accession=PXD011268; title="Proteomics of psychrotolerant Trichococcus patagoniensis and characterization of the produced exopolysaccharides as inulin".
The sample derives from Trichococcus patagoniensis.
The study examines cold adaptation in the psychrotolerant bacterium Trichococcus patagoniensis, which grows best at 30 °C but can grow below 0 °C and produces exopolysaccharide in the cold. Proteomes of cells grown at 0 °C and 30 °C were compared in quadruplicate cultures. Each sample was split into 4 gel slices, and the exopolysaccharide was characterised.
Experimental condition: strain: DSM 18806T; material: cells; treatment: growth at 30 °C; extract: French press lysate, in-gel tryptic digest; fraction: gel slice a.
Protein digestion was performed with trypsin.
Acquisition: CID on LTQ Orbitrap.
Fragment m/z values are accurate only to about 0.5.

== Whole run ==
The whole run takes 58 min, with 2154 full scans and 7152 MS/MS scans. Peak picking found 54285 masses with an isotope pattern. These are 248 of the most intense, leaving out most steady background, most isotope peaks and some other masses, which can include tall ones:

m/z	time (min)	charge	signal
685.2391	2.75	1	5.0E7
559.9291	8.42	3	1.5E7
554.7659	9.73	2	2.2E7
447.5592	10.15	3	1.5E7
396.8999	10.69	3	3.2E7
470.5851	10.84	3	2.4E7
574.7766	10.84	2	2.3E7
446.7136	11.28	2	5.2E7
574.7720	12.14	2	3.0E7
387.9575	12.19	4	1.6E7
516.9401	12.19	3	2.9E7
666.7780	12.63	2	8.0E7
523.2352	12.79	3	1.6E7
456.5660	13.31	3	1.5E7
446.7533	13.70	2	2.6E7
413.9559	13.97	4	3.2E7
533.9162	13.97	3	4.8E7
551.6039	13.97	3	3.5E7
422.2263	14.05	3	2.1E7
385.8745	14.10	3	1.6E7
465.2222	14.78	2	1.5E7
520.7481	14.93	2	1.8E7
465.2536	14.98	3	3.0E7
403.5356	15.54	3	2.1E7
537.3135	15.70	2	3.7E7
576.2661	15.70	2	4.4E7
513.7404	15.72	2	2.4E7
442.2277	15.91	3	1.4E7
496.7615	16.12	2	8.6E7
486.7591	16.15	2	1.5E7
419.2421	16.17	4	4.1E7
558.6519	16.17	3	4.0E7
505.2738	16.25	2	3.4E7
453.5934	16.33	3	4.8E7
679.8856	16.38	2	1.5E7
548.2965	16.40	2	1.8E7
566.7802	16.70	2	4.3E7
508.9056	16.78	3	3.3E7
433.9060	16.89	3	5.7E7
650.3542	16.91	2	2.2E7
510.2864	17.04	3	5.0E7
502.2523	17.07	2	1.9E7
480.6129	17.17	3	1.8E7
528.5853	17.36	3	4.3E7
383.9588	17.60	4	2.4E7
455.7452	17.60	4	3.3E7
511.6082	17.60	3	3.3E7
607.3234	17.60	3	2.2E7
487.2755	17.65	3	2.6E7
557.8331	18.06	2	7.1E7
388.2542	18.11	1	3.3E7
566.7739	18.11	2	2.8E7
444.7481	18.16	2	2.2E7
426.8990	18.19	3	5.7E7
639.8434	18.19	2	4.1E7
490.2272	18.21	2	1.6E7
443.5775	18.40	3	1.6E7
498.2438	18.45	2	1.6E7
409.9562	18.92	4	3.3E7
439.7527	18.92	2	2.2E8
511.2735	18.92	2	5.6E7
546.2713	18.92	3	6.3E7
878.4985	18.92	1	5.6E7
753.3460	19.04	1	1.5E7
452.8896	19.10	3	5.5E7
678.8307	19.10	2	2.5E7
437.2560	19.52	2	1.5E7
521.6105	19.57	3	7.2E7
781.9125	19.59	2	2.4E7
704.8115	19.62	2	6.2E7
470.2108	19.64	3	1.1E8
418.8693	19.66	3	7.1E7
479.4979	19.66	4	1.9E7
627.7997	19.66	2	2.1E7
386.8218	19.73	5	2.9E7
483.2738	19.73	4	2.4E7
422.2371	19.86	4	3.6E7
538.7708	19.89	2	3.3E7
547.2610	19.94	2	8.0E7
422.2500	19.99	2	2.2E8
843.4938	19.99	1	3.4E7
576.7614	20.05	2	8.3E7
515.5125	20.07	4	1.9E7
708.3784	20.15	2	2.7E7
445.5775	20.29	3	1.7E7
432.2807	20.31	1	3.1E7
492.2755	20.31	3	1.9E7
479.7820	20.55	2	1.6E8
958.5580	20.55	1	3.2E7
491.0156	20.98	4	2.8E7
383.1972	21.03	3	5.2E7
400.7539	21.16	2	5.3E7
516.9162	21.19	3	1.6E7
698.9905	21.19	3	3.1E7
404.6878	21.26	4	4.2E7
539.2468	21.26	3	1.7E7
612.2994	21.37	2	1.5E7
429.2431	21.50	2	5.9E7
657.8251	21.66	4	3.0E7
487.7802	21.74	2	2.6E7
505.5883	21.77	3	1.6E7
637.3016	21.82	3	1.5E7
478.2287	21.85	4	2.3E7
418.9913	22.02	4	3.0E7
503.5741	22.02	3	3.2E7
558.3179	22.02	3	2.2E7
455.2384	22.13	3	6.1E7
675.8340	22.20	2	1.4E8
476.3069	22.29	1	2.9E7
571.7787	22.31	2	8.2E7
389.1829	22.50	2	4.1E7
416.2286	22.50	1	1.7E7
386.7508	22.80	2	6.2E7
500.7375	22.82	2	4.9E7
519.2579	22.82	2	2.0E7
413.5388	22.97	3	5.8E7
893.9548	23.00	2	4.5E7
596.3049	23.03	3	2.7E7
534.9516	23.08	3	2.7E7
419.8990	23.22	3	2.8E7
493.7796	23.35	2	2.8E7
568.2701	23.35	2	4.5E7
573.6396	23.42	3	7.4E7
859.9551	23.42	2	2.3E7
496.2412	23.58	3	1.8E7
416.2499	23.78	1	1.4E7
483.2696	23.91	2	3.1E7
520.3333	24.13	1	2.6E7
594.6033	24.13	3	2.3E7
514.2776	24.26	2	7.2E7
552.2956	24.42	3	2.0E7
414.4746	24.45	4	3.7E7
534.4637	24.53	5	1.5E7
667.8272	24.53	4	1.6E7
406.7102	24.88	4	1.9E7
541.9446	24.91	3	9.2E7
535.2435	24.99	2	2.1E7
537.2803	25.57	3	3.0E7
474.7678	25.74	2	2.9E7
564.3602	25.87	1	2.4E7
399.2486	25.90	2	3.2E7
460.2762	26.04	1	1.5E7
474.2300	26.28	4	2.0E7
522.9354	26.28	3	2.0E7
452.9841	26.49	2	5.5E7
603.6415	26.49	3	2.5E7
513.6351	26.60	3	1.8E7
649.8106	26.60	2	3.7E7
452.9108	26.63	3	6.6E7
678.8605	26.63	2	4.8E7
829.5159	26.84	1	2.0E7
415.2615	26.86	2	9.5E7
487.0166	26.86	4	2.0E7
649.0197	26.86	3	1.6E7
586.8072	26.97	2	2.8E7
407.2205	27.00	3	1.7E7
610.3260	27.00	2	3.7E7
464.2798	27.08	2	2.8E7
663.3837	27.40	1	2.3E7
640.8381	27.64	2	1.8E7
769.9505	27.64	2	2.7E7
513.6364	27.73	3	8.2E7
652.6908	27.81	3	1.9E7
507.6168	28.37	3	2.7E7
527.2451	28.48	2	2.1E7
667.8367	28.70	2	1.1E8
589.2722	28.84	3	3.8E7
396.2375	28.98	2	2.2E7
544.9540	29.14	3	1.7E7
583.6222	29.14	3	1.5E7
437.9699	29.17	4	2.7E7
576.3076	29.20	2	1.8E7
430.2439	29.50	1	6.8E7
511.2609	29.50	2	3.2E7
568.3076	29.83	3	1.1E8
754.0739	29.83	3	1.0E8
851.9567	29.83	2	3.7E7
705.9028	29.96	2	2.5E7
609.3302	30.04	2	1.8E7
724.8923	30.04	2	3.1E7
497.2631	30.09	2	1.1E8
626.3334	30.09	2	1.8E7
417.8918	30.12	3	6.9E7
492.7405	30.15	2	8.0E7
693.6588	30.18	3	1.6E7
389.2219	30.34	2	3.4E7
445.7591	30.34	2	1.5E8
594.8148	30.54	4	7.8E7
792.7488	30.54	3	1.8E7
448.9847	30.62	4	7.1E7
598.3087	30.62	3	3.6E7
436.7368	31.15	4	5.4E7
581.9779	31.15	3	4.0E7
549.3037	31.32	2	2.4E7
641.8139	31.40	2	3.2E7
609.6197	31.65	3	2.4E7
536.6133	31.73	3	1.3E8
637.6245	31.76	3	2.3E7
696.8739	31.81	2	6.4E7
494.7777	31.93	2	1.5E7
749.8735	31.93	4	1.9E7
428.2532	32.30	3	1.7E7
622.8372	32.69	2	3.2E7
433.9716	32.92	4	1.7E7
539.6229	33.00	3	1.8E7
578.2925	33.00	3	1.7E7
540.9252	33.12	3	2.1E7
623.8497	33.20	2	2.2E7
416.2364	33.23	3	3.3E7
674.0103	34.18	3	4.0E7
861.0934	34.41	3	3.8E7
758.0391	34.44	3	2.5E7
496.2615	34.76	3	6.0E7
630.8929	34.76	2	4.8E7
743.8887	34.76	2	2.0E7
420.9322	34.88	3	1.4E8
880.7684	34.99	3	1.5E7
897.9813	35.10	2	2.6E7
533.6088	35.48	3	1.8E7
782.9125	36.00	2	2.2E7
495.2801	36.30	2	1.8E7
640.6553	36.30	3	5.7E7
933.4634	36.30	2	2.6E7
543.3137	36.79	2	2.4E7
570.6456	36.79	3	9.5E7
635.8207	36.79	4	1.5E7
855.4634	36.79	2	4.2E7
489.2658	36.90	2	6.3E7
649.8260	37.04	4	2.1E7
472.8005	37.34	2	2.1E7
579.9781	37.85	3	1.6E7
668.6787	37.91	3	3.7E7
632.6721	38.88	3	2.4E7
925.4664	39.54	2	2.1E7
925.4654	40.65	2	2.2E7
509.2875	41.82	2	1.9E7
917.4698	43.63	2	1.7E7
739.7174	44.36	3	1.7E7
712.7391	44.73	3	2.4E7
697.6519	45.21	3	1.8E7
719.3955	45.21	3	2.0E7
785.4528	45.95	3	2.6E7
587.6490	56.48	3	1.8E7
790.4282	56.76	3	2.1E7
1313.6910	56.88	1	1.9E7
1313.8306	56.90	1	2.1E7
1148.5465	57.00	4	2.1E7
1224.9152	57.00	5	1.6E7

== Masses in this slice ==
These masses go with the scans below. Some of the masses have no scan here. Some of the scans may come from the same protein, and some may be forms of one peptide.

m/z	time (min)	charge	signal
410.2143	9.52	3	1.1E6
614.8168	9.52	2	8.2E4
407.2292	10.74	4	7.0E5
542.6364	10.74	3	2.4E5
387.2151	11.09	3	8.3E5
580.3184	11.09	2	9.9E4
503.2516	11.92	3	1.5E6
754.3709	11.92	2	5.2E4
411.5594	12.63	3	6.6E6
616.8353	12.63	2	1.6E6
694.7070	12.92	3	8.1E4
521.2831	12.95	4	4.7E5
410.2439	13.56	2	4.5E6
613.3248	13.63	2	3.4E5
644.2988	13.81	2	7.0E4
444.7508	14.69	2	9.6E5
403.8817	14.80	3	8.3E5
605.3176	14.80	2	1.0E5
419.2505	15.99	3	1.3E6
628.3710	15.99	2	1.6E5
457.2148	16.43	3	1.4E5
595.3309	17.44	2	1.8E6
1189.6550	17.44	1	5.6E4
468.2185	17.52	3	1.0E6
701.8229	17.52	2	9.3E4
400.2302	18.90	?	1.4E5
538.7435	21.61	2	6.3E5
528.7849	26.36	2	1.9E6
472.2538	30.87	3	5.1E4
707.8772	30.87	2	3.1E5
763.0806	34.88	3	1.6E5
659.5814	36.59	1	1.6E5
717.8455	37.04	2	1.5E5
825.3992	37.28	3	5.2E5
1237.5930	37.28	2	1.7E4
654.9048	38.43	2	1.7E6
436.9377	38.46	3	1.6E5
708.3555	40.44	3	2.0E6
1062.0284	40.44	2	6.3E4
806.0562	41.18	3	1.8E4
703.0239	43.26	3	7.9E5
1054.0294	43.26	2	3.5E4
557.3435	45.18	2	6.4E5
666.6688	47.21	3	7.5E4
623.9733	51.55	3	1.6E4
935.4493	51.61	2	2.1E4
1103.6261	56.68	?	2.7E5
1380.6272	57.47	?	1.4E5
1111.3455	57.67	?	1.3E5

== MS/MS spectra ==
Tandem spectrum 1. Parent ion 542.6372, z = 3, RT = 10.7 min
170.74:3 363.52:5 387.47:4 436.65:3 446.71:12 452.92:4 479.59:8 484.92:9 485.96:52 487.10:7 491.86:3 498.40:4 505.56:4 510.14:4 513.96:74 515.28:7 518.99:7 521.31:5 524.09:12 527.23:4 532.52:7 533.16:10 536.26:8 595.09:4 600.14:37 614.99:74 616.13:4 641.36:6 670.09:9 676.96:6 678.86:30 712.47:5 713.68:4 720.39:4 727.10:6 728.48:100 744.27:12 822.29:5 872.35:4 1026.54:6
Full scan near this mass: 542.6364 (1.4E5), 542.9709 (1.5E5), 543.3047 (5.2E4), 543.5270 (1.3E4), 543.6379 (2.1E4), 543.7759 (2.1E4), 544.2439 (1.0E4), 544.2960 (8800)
Fragment ions: 436.65 y7++; 446.71 y12-H2O+++; 484.92 y8++ or b14+++; 485.96 y13+++; 513.96 y9++; 600.14 b6; 614.99 y11++; 670.09 y12-NH3++ or y12-H2O++; 678.86 y12++; 728.48 y13++; 744.27 y6; 872.35 y7; 1026.54 y9
Putative peptide: AVVKSDGPKQENVVR
Estimated probability: 99%

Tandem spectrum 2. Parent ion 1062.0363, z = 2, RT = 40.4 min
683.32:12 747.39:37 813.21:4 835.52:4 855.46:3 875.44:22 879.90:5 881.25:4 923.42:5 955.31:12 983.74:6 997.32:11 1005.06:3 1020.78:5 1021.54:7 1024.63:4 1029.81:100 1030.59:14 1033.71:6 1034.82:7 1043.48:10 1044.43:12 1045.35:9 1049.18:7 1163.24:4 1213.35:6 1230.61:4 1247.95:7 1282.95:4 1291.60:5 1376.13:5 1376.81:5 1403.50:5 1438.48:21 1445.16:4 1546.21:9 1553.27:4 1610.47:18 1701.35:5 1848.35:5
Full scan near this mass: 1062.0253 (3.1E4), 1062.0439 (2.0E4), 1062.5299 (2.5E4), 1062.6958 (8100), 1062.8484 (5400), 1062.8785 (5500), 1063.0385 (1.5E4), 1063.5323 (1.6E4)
Fragment ions: 747.39 y6; 855.46 y14++; 875.44 y7; 955.31 y16++; 1005.06 y17++; 1043.48 y8-H2O; 1044.43 b10-H2O; 1045.35 b10-H2O iso1; 1230.61 b11-H2O; 1291.60 y10; 1376.81 b12; 1438.48 y11
Putative peptide: NVSLVGDFTEWKPVEM[Oxidation]QK
Estimated probability: 99%

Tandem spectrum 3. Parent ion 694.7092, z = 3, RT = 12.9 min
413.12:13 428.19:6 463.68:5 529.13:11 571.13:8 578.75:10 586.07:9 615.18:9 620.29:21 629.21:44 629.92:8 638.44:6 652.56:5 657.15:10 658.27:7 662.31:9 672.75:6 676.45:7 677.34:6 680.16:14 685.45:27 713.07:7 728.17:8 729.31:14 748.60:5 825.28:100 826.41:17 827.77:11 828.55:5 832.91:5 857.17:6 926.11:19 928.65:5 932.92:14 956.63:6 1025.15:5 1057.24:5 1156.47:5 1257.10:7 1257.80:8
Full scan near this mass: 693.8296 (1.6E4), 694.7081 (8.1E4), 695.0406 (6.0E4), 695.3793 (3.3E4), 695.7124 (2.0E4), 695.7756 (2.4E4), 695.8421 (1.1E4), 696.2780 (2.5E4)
Fragment ions: 413.12 y9++; 428.19 b4; 463.68 y10++; 529.13 b5 or b10++; 578.75 b11++; 586.07 y6; 620.29 b12-H2O++; 629.21 b12++; 657.15 y7; 728.17 y8; 729.31 b7; 748.60 b15++; 825.28 y9; 826.41 y9 iso1; 827.77 y17++; 832.91 b17++; 857.17 b8; 926.11 y10; 932.92 b19++; 956.63 y19++; 1057.24 b10; 1156.47 b11
Putative peptide: AVEKTEAKAEVTPAAPAAEAK
Estimated probability: 99%

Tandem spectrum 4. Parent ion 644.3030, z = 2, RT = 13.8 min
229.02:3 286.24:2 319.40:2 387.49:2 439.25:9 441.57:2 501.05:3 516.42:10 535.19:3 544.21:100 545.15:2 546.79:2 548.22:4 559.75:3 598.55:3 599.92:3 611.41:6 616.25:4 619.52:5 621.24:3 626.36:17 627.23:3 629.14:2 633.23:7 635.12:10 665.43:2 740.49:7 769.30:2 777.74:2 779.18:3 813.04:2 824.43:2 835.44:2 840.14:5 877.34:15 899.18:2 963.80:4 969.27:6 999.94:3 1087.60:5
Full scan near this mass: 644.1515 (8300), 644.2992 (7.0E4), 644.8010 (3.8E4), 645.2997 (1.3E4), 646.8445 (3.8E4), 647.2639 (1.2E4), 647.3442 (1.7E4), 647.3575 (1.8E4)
Fragment ions: 439.25 y7++; 544.21 y9++; 548.22 b5; 611.41 y5; 635.12 parent-H2O++; 740.49 y6; 877.34 y7; 969.27 b8; 1087.60 y9
Putative peptide: AEPIHEYESGR
Estimated probability: 99%

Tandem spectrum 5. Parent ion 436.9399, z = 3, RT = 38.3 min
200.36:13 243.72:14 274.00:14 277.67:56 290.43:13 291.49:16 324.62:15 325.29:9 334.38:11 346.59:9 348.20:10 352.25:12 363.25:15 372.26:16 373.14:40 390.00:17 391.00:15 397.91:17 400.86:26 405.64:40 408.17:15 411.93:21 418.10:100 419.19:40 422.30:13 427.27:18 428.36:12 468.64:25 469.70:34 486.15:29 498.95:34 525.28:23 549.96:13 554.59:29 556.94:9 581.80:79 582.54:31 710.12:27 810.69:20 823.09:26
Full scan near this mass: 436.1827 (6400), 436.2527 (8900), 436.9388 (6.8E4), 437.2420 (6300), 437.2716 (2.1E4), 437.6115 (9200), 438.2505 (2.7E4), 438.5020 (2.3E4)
Fragment ions: 243.72 y4++; 274.00 y2; 346.59 b7-H2O++; 373.14 y3; 405.64 y7++; 411.93 b8++; 468.64 b9++; 469.70 y8++; 486.15 y4; 498.95 b5; 554.59 y10++; 710.12 b7; 823.09 b8
Putative peptide: SLGIQPNILVVR
Estimated probability: 99%

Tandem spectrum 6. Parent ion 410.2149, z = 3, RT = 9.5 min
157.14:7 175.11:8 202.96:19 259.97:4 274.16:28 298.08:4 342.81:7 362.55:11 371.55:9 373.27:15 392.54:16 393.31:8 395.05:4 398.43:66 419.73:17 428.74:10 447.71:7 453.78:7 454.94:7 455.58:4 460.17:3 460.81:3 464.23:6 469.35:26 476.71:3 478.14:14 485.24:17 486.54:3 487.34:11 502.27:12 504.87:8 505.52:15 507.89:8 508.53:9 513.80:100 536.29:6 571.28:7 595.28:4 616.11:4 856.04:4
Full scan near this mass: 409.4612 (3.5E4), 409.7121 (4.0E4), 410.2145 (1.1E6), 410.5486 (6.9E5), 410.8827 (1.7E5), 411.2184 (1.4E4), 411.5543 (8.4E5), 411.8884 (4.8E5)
Fragment ions: 157.14 y1-H2O; 202.96 b2; 259.97 b3; 274.16 y2; 371.55 b7++; 373.27 y3; 419.73 b8-H2O++; 428.74 b8++; 469.35 b9-H2O++ or y4-H2O; 478.14 b9++; 485.24 b5 or y8++; 487.34 y4; 504.87 y9-H2O++; 513.80 y9++; 571.28 y10++; 595.28 b6-H2O
Putative peptide: SDGPKQENVVR
Estimated probability: 99%

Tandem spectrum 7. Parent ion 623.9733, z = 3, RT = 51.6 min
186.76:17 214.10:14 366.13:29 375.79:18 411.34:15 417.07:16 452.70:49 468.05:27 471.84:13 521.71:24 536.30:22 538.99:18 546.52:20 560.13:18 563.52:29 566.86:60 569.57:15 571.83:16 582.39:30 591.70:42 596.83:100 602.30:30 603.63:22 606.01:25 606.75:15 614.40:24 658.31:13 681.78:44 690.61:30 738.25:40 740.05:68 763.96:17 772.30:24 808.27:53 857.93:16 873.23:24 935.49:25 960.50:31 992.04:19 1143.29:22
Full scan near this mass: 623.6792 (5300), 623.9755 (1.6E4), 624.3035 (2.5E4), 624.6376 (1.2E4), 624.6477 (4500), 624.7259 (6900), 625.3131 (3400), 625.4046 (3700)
Fragment ions: 375.79 y5++; 468.05 y7++ or b8++; 681.78 b12-H2O++; 935.49 y7 or b8
Putative peptide: LNFM[Oxidation]GNEIGQFLEWR
Estimated probability: 90%

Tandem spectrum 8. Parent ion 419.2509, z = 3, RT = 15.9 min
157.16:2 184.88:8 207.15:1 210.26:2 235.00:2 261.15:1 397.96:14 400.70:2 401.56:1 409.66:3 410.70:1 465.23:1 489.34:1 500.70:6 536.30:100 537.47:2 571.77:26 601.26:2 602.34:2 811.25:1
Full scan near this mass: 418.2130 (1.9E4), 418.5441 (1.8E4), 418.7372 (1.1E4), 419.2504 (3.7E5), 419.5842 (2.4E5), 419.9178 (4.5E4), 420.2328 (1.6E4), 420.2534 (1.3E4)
Fragment ions: 184.88 b2; 500.70 y9++; 536.30 y10++; 571.77 y11++
Putative peptide: LAAAQVAIKENK
Estimated probability: 99%

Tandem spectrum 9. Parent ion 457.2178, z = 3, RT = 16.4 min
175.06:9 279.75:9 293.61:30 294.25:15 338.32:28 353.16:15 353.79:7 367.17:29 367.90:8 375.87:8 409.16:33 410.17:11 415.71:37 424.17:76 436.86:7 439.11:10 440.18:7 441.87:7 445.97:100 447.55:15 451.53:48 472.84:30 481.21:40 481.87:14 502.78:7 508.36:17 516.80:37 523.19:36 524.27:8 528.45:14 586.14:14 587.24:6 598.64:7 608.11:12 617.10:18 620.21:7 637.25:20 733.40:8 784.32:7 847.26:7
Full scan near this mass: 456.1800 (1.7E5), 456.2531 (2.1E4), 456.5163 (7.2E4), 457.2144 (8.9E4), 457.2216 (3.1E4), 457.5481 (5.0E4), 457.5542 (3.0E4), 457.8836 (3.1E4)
Fragment ions: 175.06 y1; 293.61 b4++; 338.32 y2; 367.17 b5++; 409.16 y3; 410.17 y3 iso1; 424.17 b6++; 439.11 b3-H2O; 451.53 parent-H2O+++; 481.21 b7++; 516.80 b8++; 523.19 y4; 524.27 y4 iso1; 586.14 b4; 587.24 b4 iso1; 617.10 y9++; 620.21 y5-NH3; 637.25 y5; 733.40 b5; 784.32 y6; 847.26 b6
Putative peptide: HRYEFNNAYR
Estimated probability: 99%

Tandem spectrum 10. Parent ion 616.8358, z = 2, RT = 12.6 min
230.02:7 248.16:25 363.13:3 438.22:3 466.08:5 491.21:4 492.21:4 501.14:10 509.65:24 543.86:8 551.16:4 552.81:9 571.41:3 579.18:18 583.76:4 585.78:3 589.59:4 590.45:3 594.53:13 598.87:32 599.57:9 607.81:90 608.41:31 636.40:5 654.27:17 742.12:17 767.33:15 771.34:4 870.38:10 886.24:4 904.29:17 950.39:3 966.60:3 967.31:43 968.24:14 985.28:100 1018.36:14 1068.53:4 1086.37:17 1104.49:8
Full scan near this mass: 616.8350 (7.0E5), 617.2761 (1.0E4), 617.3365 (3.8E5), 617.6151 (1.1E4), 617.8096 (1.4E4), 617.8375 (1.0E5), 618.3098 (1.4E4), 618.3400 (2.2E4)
Fragment ions: 230.02 y2-H2O; 248.16 y2; 363.13 y3; 438.22 a4; 466.08 b4; 491.21 y4; 509.65 y8++; 543.86 b9++; 551.16 a5; 579.18 b5; 607.81 parent-H2O++; 654.27 y5; 742.12 b6; 767.33 y6; 870.38 b7; 886.24 y7-H2O; 904.29 y7; 967.31 b8-H2O; 968.24 b8-H2O iso1; 985.28 b8; 1018.36 y8; 1068.53 b9-H2O; 1086.37 b9
Putative peptide: TLNHLYKDTK
Estimated probability: 99%

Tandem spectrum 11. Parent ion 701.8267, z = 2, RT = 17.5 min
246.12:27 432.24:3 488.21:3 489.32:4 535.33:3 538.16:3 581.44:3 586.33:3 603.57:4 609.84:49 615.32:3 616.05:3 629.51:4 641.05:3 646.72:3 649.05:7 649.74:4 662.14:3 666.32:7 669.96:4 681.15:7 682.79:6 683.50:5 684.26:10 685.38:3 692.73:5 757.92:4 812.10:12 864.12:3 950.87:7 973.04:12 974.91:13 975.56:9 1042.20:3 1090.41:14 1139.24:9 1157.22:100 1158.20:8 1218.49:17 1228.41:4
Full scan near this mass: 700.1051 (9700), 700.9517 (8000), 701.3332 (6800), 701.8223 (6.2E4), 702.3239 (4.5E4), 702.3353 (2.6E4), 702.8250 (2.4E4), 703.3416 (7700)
Fragment ions: 246.12 y2; 488.21 y7++; 489.32 y4; 581.44 y9++; 609.84 y10++; 666.32 y11++; 692.73 parent-H2O++; 812.10 y6; 975.56 y7; 1090.41 y8; 1139.24 b10-H2O; 1157.22 b10; 1158.20 b10 iso1; 1218.49 y10; 1228.41 b11
Putative peptide: AIGADYYC[Carbamidomethyl]KDAR
Estimated probability: 99%

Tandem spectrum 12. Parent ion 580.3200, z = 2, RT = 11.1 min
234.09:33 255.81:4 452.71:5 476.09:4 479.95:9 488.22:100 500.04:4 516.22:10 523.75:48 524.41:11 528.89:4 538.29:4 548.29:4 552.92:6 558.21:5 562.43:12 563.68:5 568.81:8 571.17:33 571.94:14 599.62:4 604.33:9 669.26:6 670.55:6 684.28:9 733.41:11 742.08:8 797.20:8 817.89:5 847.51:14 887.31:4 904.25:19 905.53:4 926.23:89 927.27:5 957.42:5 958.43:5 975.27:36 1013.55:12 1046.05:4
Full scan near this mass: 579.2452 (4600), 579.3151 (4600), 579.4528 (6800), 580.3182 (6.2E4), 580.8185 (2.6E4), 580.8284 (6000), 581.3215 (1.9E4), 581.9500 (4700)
Fragment ions: 234.09 y2; 452.71 y8++; 476.09 y4; 488.22 y9++; 523.75 y10++; 538.29 b6-H2O; 571.17 parent-H2O++; 604.33 y5; 684.28 b7; 733.41 y6; 797.20 b8; 847.51 y7; 887.31 y8-NH3; 904.25 y8; 926.23 b9; 927.27 b9 iso1; 957.42 y9-H2O; 975.27 y9; 1013.55 b10
Putative peptide: LAAGNEKLESK
Estimated probability: 99%

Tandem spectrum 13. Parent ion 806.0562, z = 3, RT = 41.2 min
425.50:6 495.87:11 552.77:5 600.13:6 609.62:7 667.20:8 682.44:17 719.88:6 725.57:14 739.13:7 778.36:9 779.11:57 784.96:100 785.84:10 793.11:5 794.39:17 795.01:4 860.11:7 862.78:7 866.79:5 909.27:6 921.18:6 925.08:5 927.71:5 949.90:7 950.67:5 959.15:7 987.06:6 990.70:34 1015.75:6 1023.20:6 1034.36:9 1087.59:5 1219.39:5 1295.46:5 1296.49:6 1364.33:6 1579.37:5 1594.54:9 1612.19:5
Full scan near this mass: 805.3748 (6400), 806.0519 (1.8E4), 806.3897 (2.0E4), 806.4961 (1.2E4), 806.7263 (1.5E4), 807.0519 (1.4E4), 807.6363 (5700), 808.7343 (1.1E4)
Fragment ions: 425.50 y3; 495.87 y8++; 552.77 y9++; 609.62 y10++; 667.20 y5; 682.44 y16+++ or y11++; 725.57 y17+++; 866.79 b14-H2O++; 959.15 y15++; 990.70 y8; 1023.20 y16++; 1087.59 y17++
Putative peptide: ELEKEM[Oxidation]YLFNIGEHLESYR
Estimated probability: 99%

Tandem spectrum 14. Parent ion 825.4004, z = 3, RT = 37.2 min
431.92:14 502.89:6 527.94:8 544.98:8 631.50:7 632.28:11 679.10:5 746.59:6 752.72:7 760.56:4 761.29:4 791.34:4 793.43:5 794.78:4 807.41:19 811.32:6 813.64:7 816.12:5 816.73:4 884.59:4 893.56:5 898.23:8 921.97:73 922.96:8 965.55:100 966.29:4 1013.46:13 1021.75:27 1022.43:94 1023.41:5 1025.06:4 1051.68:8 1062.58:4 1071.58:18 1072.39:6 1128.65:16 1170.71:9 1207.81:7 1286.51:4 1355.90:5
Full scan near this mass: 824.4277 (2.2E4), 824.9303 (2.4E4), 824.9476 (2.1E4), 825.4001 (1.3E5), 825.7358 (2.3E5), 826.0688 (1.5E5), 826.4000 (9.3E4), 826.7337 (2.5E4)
Fragment ions: 431.92 b4; 502.89 y4; 527.94 b5-NH3; 544.98 b5; 632.28 b6; 921.97 y16++; 965.55 y17++; 1013.46 y18-NH3++ or y18-H2O++; 1022.43 y18++; 1071.58 y19++; 1128.65 y20++
Putative peptide: AFNVLSGQDEGAIDYIDYNNKK
Estimated probability: 90%

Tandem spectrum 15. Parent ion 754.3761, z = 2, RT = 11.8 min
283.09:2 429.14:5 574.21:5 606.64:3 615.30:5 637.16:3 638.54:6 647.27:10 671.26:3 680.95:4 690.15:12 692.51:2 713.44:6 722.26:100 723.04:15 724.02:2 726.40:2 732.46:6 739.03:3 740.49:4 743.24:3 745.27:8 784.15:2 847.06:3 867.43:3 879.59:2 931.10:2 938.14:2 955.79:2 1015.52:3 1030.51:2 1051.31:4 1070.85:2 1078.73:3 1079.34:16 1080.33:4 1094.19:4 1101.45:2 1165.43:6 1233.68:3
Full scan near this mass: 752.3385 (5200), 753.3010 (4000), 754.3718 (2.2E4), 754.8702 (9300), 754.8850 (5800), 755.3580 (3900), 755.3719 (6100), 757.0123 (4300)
Fragment ions: 429.14 y4; 647.27 y11++; 745.27 parent-H2O++; 1079.34 b9; 1080.33 b9 iso1; 1165.43 y10
Putative peptide: TLQAYM[Oxidation]M[Oxidation]AHPGKK
Estimated probability: 99%

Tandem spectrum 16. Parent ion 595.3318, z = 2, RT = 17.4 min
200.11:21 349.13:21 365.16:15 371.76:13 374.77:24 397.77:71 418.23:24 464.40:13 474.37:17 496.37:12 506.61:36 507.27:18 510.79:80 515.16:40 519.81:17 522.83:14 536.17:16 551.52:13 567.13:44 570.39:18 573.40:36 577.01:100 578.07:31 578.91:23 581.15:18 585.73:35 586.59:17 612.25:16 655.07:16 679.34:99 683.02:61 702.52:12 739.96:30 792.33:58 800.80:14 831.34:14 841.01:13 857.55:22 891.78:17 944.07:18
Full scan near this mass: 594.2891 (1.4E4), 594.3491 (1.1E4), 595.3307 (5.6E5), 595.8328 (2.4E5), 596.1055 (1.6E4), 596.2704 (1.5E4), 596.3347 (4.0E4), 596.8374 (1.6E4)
Fragment ions: 200.11 b3; 349.13 y3; 507.27 y5; 612.25 b7; 679.34 y7; 792.33 y8
Putative peptide: AGAVVITAGTSSR
Estimated probability: 99%

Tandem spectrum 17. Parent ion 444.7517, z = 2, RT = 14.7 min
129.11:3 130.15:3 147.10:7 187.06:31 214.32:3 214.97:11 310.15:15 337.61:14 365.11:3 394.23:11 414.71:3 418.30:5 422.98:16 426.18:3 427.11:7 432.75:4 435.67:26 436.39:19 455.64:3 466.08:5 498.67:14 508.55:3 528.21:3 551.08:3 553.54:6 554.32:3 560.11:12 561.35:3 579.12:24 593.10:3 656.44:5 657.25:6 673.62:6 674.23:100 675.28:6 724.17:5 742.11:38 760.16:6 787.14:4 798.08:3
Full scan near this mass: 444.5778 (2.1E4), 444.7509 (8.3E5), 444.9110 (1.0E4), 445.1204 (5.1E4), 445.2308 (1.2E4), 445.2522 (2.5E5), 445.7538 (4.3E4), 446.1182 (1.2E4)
Compared with scan 10, the neutral mass is about 344.17 Da lighter. Recurring here: that scan's b4, b5 and b6. Moved by the same mass: scan 10's y4 to 147.10 (y1 here), y5 to 310.15 (y2 here), y6 to 422.98 (y3 here), y7 to 560.11 (y4 here), y8 to 674.23 (y5 here).
Fragment ions: 147.10 y1; 187.06 a2; 214.97 b2; 310.15 y2; 337.61 y5++; 394.23 y6++; 422.98 y3; 435.67 parent-H2O++; 466.08 b4; 560.11 y4; 579.12 b5; 657.25 y5-NH3; 674.23 y5; 675.28 y5 iso1; 724.17 b6-H2O; 742.11 b6
Putative peptide: TLNHLYK
Estimated probability: 99%

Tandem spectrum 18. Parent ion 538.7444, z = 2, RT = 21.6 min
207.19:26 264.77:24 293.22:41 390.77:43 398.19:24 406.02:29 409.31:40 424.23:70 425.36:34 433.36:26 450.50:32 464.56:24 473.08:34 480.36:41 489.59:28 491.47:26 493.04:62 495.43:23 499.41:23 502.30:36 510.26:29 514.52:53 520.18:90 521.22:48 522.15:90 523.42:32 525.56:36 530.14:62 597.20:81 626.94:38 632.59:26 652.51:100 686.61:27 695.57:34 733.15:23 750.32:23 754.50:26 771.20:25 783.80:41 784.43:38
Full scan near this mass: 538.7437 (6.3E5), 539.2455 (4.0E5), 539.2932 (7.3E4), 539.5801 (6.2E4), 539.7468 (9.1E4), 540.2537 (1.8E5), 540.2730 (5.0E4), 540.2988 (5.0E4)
Against scan 9, this peptide measures about 293.16 Da lighter. Recurring here: scan 9's y3, y4 and y6. Moved by the same mass: scan 9's b4 to 293.22 (b2 here).
Fragment ions: 293.22 b2; 409.31 y3; 523.42 y4; 530.14 parent-H2O++; 784.43 y6
Putative peptide: YEFNNAYR
Estimated probability: 90%

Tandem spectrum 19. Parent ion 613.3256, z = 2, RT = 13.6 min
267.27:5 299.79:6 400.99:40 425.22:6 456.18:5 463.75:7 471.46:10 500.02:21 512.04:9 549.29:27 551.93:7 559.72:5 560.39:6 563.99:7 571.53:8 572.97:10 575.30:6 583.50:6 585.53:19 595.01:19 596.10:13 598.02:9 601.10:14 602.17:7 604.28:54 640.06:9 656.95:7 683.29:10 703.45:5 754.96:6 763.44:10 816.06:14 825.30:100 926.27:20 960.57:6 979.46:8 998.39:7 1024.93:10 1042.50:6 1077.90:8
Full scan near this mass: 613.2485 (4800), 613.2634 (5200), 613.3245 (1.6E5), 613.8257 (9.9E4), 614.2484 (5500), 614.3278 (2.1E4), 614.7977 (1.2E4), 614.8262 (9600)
Compared with scan 3, the neutral mass is about 856.47 Da lighter. Recurring here: that scan's y9, y10 and y10++. Shifted by that mass: that scan's b11 to 299.79 (b3 here).
Fragment ions: 299.79 b3; 400.99 b4; 463.75 y10++; 604.28 parent-H2O++; 640.06 b7; 825.30 y9; 926.27 y10
Putative peptide: AEVTPAAPAAEAK
Estimated probability: 90%

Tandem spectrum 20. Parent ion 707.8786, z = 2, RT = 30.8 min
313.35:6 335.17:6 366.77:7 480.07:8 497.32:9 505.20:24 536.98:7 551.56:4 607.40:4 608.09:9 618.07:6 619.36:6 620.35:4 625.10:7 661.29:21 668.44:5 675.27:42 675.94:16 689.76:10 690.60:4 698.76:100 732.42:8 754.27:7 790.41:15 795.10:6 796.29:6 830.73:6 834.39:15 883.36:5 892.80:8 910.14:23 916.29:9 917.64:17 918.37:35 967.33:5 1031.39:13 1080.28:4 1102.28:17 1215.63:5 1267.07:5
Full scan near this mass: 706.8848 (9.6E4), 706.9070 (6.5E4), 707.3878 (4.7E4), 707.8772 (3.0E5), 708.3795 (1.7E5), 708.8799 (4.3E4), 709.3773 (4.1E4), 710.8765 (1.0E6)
Fragment ions: 335.17 y2; 480.07 b5-NH3; 497.32 b5; 505.20 y4; 607.40 b7-H2O; 608.09 y12++ or b7-NH3; 625.10 b7; 661.29 y6; 698.76 parent-H2O++; 754.27 b8; 790.41 y7; 910.14 b10; 918.37 y9; 967.33 b11; 1031.39 y10; 1102.28 y11; 1215.63 y12
Putative peptide: QALALGAEGVGLC[Carbamidomethyl]R
Estimated probability: 99%

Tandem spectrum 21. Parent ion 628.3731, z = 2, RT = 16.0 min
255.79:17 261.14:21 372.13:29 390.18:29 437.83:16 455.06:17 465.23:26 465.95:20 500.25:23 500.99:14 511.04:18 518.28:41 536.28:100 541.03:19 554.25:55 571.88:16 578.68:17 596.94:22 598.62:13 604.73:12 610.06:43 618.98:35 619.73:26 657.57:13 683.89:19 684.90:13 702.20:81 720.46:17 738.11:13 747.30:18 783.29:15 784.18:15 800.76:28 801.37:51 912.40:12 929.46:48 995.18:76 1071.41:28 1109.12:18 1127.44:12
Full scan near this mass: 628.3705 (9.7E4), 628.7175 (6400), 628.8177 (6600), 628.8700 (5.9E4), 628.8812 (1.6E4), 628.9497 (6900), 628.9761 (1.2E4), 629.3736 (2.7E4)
Fragment ions: 261.14 y2; 372.13 y3-H2O; 390.18 y3; 455.06 b5; 465.23 y8++; 500.25 y4-H2O; 518.28 y4; 536.28 y10++ or b6-H2O; 554.25 b6; 571.88 y11++; 618.98 parent-H2O++; 702.20 y6; 720.46 b8-H2O; 801.37 y7; 912.40 y8-NH3; 929.46 y8; 1071.41 y10
Putative peptide: LAAAQVAIKENK
Estimated probability: 99%

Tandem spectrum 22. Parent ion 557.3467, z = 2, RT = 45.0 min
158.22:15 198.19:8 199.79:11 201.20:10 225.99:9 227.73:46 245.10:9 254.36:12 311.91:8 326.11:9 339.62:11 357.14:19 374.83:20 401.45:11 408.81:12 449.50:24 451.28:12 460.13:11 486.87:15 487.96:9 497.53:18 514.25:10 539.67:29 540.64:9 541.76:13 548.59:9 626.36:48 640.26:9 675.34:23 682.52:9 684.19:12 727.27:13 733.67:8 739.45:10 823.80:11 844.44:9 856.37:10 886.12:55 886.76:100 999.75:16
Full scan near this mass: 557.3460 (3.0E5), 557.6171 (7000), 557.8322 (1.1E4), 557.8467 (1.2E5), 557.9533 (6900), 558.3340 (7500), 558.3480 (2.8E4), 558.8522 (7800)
Fragment ions: 357.14 b3-H2O; 401.45 y3; 548.59 parent-H2O++; 626.36 y5; 739.45 y6; 886.76 y7; 999.75 y8
Putative peptide: NIFLPQLIR
Estimated probability: 98%

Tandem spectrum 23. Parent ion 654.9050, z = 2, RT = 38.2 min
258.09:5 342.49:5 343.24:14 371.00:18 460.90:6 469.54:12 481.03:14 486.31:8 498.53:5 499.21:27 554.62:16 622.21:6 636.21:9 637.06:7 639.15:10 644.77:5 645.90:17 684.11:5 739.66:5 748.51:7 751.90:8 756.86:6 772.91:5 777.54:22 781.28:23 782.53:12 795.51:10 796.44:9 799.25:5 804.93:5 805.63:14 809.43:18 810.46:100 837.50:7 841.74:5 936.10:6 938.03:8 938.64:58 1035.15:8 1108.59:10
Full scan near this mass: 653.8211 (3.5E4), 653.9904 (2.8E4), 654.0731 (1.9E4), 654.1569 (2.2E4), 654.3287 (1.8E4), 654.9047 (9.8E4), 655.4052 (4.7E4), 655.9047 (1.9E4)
Fragment ions: 258.09 b3; 343.24 a4; 486.31 y4; 499.21 b5; 645.90 parent-H2O++; 810.46 y7; 938.64 y8; 1108.59 y10
Putative peptide: SLGIQPNILVVR
Estimated probability: 99%

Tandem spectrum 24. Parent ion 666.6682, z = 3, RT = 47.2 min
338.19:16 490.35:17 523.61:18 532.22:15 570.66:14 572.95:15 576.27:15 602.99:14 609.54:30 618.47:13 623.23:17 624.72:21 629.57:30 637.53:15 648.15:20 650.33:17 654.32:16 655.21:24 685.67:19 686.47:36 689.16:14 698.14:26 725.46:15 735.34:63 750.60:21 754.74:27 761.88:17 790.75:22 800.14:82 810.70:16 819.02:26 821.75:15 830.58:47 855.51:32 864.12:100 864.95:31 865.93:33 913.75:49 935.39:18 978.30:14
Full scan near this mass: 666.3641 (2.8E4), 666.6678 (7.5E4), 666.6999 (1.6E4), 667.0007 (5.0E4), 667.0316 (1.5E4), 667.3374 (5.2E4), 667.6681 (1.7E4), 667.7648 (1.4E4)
Fragment ions: 338.19 b3-H2O; 490.35 y3; 532.22 b9++; 624.72 b11++; 637.53 y10-H2O++; 650.33 b5; 750.60 y5; 935.39 y7 or y15++
Putative peptide: KLNFM[Oxidation]GNEIGQFLEWR
Estimated probability: 90%

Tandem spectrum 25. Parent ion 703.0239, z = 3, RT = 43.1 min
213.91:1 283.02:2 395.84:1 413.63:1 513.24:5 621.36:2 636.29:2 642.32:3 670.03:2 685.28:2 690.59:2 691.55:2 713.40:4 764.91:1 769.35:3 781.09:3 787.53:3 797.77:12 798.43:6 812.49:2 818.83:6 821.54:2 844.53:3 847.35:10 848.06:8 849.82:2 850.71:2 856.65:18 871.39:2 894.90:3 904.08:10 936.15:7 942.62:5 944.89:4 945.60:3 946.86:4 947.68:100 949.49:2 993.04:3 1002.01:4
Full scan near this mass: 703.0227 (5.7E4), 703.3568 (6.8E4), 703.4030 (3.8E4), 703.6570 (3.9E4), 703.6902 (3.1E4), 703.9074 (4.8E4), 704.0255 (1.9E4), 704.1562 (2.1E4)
Fragment ions: 513.24 b5; 685.28 b7; 713.40 y6-H2O; 769.35 y12++; 797.77 y13++; 847.35 y14++; 904.08 y15++; 947.68 y16++
Putative peptide: NVSLVGDFTEWKPVEMQK
Estimated probability: 90%

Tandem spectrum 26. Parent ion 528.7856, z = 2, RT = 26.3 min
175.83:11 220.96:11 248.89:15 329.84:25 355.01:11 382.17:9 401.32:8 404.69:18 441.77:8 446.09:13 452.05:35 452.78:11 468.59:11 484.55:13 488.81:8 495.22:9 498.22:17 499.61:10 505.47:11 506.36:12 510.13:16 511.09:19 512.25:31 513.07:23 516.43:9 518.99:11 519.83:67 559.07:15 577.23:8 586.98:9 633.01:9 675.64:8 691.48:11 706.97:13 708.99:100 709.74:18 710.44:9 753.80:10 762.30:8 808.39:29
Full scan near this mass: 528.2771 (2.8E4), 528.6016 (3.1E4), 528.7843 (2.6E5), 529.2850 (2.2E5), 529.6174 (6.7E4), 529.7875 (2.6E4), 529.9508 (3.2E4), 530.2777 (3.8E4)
Fragment ions: 220.96 a2; 248.89 b2; 355.01 y3; 404.69 y7++; 452.05 y4; 519.83 parent-H2O++; 577.23 a5; 586.98 b5-H2O; 708.99 y6; 808.39 y7
Putative peptide: FTVWAPHAK
Estimated probability: 98%

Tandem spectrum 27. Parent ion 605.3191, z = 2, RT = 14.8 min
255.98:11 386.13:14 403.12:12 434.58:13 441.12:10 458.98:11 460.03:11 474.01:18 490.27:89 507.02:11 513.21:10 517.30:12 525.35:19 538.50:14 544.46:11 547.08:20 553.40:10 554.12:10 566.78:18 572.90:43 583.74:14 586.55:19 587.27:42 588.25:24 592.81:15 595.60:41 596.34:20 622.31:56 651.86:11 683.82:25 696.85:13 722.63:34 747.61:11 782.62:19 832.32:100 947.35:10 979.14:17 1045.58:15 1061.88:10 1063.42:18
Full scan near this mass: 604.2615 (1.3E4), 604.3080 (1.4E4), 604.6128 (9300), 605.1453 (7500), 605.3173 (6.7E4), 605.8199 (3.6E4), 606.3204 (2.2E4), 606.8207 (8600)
Fragment ions: 490.27 y8++; 525.35 y4; 596.34 parent-H2O++; 622.31 y5; 832.32 y7; 1045.58 b9-H2O; 1063.42 b9
Putative peptide: TEM[Oxidation]PLPQHIK
Estimated probability: 99%

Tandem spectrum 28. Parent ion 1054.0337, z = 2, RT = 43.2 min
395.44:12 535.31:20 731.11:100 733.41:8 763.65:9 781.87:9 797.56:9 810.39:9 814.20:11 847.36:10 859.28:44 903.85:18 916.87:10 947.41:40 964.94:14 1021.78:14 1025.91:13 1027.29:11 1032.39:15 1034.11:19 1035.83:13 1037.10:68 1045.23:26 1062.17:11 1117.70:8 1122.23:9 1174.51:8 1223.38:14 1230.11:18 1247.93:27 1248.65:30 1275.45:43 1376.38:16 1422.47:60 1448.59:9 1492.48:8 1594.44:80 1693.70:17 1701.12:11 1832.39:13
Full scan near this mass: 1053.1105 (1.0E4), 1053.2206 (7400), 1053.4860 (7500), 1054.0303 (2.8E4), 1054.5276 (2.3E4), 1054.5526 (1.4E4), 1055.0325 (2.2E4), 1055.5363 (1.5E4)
Same neutral mass as scan 25, in a different charge state and at about the same time. Shared peaks include scan 25's y13++, y14++, y15++ and y16++.
Fragment ions: 535.31 y4; 731.11 y6; 797.56 y13++; 814.20 b8-H2O; 847.36 y14++; 859.28 y7; 903.85 y15++; 916.87 b16++; 947.41 y16++; 1027.29 y8-H2O; 1062.17 b10; 1174.51 y9; 1275.45 y10; 1376.38 b12; 1422.47 y11; 1594.44 y13; 1693.70 y14
Putative peptide: NVSLVGDFTEWKPVEMQK
Estimated probability: 99%

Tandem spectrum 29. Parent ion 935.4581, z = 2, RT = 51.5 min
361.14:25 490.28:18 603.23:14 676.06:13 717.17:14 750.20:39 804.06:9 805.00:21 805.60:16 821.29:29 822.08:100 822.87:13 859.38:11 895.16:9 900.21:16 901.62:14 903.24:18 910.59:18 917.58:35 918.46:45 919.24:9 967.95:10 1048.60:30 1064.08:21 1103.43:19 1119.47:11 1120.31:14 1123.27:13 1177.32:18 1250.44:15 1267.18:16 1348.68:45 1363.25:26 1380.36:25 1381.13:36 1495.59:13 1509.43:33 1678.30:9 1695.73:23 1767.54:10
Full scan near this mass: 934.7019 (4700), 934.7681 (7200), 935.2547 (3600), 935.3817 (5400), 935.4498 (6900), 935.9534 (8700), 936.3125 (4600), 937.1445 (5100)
Fragment ions: 361.14 y2; 490.28 y3; 603.23 y4; 676.06 b6-NH3; 750.20 y5; 804.06 b7-H2O; 822.08 b7 or y13++; 1048.60 y8; 1103.43 b10-NH3; 1120.31 b10; 1177.32 y9; 1250.44 b11-NH3; 1348.68 y11; 1380.36 b12; 1495.59 y12; 1509.43 b13; 1695.73 b14
Putative peptide: LNFM[Oxidation]GNEIGQFLEWR
Estimated probability: 99%

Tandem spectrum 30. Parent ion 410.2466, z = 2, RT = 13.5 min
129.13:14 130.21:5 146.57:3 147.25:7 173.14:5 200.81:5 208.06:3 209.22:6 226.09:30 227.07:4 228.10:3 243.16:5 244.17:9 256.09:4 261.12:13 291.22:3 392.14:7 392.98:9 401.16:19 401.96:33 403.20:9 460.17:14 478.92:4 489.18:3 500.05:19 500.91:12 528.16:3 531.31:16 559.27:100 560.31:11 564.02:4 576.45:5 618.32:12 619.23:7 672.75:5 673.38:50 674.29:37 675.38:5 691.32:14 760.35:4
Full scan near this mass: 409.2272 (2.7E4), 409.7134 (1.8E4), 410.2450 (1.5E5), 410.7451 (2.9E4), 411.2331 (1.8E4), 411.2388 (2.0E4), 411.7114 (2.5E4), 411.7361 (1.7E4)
Fragment ions: 129.13 a1 or y1-H2O; 209.22 y4++; 243.16 y2-H2O; 244.17 y2-NH3; 256.09 b2; 261.12 y2; 401.16 parent-H2O++; 403.20 b3; 460.17 b4; 531.31 a5; 559.27 b5; 560.31 b5 iso1; 673.38 b6
Putative peptide: RVFGVNK
Estimated probability: 98%

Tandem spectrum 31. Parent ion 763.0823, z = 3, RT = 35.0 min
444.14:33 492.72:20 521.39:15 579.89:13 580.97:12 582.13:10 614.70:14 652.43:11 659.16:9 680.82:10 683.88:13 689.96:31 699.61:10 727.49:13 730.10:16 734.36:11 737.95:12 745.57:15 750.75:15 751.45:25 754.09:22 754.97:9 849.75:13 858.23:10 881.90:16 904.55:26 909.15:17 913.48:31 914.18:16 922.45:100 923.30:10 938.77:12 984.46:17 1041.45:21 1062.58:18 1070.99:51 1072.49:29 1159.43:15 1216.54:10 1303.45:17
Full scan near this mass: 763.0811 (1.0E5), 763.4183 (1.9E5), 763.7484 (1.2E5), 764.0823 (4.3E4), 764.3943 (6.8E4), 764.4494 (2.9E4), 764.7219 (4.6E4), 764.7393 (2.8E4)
Fragment ions: 444.14 y4; 492.72 y9++; 521.39 y10++; 614.70 b12-H2O++; 652.43 b13++; 659.16 y6; 680.82 y13-H2O++; 689.96 y13++; 858.23 b17++; 881.90 y17++; 913.48 b18-H2O++; 922.45 b18++; 938.77 y18++; 984.46 y9; 1041.45 y10; 1070.99 b21++; 1072.49 b10; 1159.43 b11; 1303.45 b13
Putative peptide: GKIIIGDLVYSSGPNNSQPSIK
Estimated probability: 99%

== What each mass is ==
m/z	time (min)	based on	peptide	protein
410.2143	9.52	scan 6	SDGPKQENVVR	Methionine synthase (A0A2T5IBA8)
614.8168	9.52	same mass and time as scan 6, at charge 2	SDGPKQENVVR	Methionine synthase (A0A2T5IBA8)
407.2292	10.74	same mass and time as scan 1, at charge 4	AVVKSDGPKQENVVR	Methionine synthase (A0A2T5IBA8)
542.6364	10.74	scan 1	AVVKSDGPKQENVVR	Methionine synthase (A0A2T5IBA8)
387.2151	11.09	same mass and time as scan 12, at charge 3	LAAGNEKLESK	Methionine synthase (A0A2T5IBA8)
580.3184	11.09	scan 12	LAAGNEKLESK	Methionine synthase (A0A2T5IBA8)
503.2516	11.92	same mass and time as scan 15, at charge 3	TLQAYM[Oxidation]M[Oxidation]AHPGKK	glgB
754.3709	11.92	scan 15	TLQAYM[Oxidation]M[Oxidation]AHPGKK	glgB
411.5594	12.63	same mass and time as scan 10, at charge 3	TLNHLYKDTK	glgB
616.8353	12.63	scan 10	TLNHLYKDTK	glgB
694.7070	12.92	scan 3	AVEKTEAKAEVTPAAPAAEAK	PTS system IIA component (Glc family) /PTS system IIB component (Glc family) /PTS system IIC component (Glc family) (A0A2T5IJD2)
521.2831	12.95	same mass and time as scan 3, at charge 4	AVEKTEAKAEVTPAAPAAEAK	PTS system IIA component (Glc family) /PTS system IIB component (Glc family) /PTS system IIC component (Glc family) (A0A2T5IJD2)
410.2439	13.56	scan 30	RVFGVNK	glgB
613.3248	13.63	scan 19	AEVTPAAPAAEAK	PTS system IIA component (Glc family) /PTS system IIB component (Glc family) /PTS system IIC component (Glc family) (A0A2T5IJD2)
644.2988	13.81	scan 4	AEPIHEYESGR	non-specific serine/threonine protein kinase (A0A2T5IRH8)
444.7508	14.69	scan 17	TLNHLYK	glgB
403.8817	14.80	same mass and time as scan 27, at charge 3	TEM[Oxidation]PLPQHIK	pyrG
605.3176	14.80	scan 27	TEM[Oxidation]PLPQHIK	pyrG
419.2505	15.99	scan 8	LAAAQVAIKENK	Pyruvate, phosphate dikinase (A0A2T5IMY6)
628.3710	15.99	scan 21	LAAAQVAIKENK	Pyruvate, phosphate dikinase (A0A2T5IMY6)
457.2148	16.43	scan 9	HRYEFNNAYR	pyrG
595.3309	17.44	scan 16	AGAVVITAGTSSR	mnmG
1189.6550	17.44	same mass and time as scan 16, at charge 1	AGAVVITAGTSSR	mnmG
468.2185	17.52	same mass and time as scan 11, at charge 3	AIGADYYC[Carbamidomethyl]KDAR	Methionine synthase (A0A2T5IBA8)
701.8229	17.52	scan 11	AIGADYYC[Carbamidomethyl]KDAR	Methionine synthase (A0A2T5IBA8)
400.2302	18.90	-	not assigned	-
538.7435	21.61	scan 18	YEFNNAYR	pyrG
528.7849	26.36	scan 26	FTVWAPHAK	glgB
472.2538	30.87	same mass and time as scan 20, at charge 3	QALALGAEGVGLC[Carbamidomethyl]R	Pyruvate, phosphate dikinase (A0A2T5IMY6)
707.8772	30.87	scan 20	QALALGAEGVGLC[Carbamidomethyl]R	Pyruvate, phosphate dikinase (A0A2T5IMY6)
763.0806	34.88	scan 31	GKIIIGDLVYSSGPNNSQPSIK	mnmG
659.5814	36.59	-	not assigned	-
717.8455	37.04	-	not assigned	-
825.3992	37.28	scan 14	AFNVLSGQDEGAIDYIDYNNKK	Methionine synthase (A0A2T5IBA8)
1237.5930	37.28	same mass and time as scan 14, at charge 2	AFNVLSGQDEGAIDYIDYNNKK	Methionine synthase (A0A2T5IBA8)
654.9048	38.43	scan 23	SLGIQPNILVVR	pyrG
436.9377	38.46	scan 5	SLGIQPNILVVR	pyrG
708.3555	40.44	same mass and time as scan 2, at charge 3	NVSLVGDFTEWKPVEM[Oxidation]QK	glgB
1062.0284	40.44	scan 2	NVSLVGDFTEWKPVEM[Oxidation]QK	glgB
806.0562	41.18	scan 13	ELEKEM[Oxidation]YLFNIGEHLESYR	glgB
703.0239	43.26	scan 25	NVSLVGDFTEWKPVEMQK	glgB
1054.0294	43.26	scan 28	NVSLVGDFTEWKPVEMQK	glgB
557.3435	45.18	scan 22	NIFLPQLIR	Methionine synthase (A0A2T5IBA8)
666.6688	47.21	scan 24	KLNFM[Oxidation]GNEIGQFLEWR	glgB
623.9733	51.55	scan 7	LNFM[Oxidation]GNEIGQFLEWR	glgB
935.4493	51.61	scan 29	LNFM[Oxidation]GNEIGQFLEWR	glgB
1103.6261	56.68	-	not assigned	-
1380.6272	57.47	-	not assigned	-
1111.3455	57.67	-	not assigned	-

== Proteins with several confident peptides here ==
- Scans 1, 6, 11, 12, 14 and 22: 6 peptides of Methionine synthase (C8U37_12421, A0A2T5IBA8). These scans cover residues 551-587, 637-645, 661-671 and 769-780 of its 793 residues.
- Scans 2, 7, 10, 13, 15, 17, 24, 25, 26, 28, 29 and 30: 9 peptides of 1,4-alpha-glucan branching enzyme GlgB (glgB, A0A2T5IN37). These scans cover residues 10-28, 45-71, 456-483, 507-516 and 630-636 of its 636 residues.
- Scans 3 and 19: 2 peptides of PTS system IIA component (Glc family) /PTS system IIB component (Glc family) /PTS system IIC component (Glc family) (C8U37_11112, A0A2T5IJD2). These scans cover residues 552-572 of its 724 residues.
- Scans 5, 9, 18, 23 and 27: 4 peptides of CTP synthase (pyrG, A0A2T5IF39). These scans cover residues 201-222 and 463-472 of its 535 residues.
- Scans 8, 20 and 21: 2 peptides of Pyruvate, phosphate dikinase (C8U37_10580, A0A2T5IMY6). These scans cover residues 548-561 and 864-875 of its 889 residues.
- Scans 16 and 31: 2 peptides of tRNA uridine 5-carboxymethylaminomethyl modification enzyme MnmG (mnmG, A0A2T5IIG2). These scans cover residues 150-184 of its 631 residues.